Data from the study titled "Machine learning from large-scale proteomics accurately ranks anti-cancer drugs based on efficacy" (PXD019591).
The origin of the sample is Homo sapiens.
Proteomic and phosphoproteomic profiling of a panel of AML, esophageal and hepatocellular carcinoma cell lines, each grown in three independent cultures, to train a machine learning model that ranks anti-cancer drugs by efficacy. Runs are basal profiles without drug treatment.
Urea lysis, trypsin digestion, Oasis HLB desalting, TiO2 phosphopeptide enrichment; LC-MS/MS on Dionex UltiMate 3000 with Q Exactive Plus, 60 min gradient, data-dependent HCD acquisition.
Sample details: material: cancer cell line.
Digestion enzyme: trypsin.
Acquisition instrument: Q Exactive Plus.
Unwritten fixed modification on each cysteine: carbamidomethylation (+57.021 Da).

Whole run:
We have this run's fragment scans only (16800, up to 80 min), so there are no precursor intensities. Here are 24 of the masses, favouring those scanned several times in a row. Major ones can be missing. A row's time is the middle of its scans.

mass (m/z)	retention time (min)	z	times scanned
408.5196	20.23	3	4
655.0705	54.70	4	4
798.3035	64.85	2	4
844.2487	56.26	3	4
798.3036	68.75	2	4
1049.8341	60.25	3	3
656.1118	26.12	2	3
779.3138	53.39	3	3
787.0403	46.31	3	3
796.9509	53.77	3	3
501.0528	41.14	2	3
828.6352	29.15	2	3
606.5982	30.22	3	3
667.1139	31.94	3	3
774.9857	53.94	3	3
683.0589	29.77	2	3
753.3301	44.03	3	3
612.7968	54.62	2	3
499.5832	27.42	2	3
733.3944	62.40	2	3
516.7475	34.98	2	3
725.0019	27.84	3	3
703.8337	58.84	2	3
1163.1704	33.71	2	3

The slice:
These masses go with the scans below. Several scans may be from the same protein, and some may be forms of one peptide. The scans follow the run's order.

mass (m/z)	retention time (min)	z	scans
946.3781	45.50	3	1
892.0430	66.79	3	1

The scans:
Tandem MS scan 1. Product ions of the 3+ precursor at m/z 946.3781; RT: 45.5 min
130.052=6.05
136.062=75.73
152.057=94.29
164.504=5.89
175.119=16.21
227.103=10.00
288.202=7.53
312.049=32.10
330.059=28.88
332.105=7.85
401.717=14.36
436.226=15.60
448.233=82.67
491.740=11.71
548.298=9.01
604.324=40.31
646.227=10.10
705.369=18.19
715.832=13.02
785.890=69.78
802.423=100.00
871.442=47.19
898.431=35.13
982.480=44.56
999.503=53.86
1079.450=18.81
Putative IDs: {"MGSDGESDQASGTSSDEVQS[Phospho]PTGVCLR": "90%"}
Protein: Cyclin-dependent kinase 17 (CDK17, Q00537)
Fragment matches: 175.119: y1, 288.202: y2, 401.717: y7++, 436.226: y8-H3PO4++, 448.233: y3, 604.324: y5, 705.369: y6, 802.423: y7, 871.442: y8-H3PO4, 999.503: y9-H3PO4

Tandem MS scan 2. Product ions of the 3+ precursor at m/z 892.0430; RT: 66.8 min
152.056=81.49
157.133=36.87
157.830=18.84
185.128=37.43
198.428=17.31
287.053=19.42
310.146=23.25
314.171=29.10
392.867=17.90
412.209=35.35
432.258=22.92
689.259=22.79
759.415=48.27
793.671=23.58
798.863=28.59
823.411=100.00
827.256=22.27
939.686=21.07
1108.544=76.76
Putative IDs: {"ALEY[Phospho]SN[Deamidated]GIFDCQSPTSPFM[Oxidation]GSLR": "55%", "other": "45%"}
Protein: Liprin-beta-1 (PPFIBP1, Q86W92), if the peptide is right
Fragment matches: 157.133: a2, 185.128: b2, 314.171: b3, 412.209: y7++, 432.258: y4, 759.415: y7-CH4SO, 823.411: y7, 1108.544: y10

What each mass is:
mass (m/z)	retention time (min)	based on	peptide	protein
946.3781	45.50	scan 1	MGSDGESDQASGTSSDEVQS[Phospho]PTGVCLR	CDK17
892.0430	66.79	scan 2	ALEY[Phospho]SN[Deamidated]GIFDCQSPTSPFM[Oxidation]GSLR (uncertain)	PPFIBP1, if the peptide is right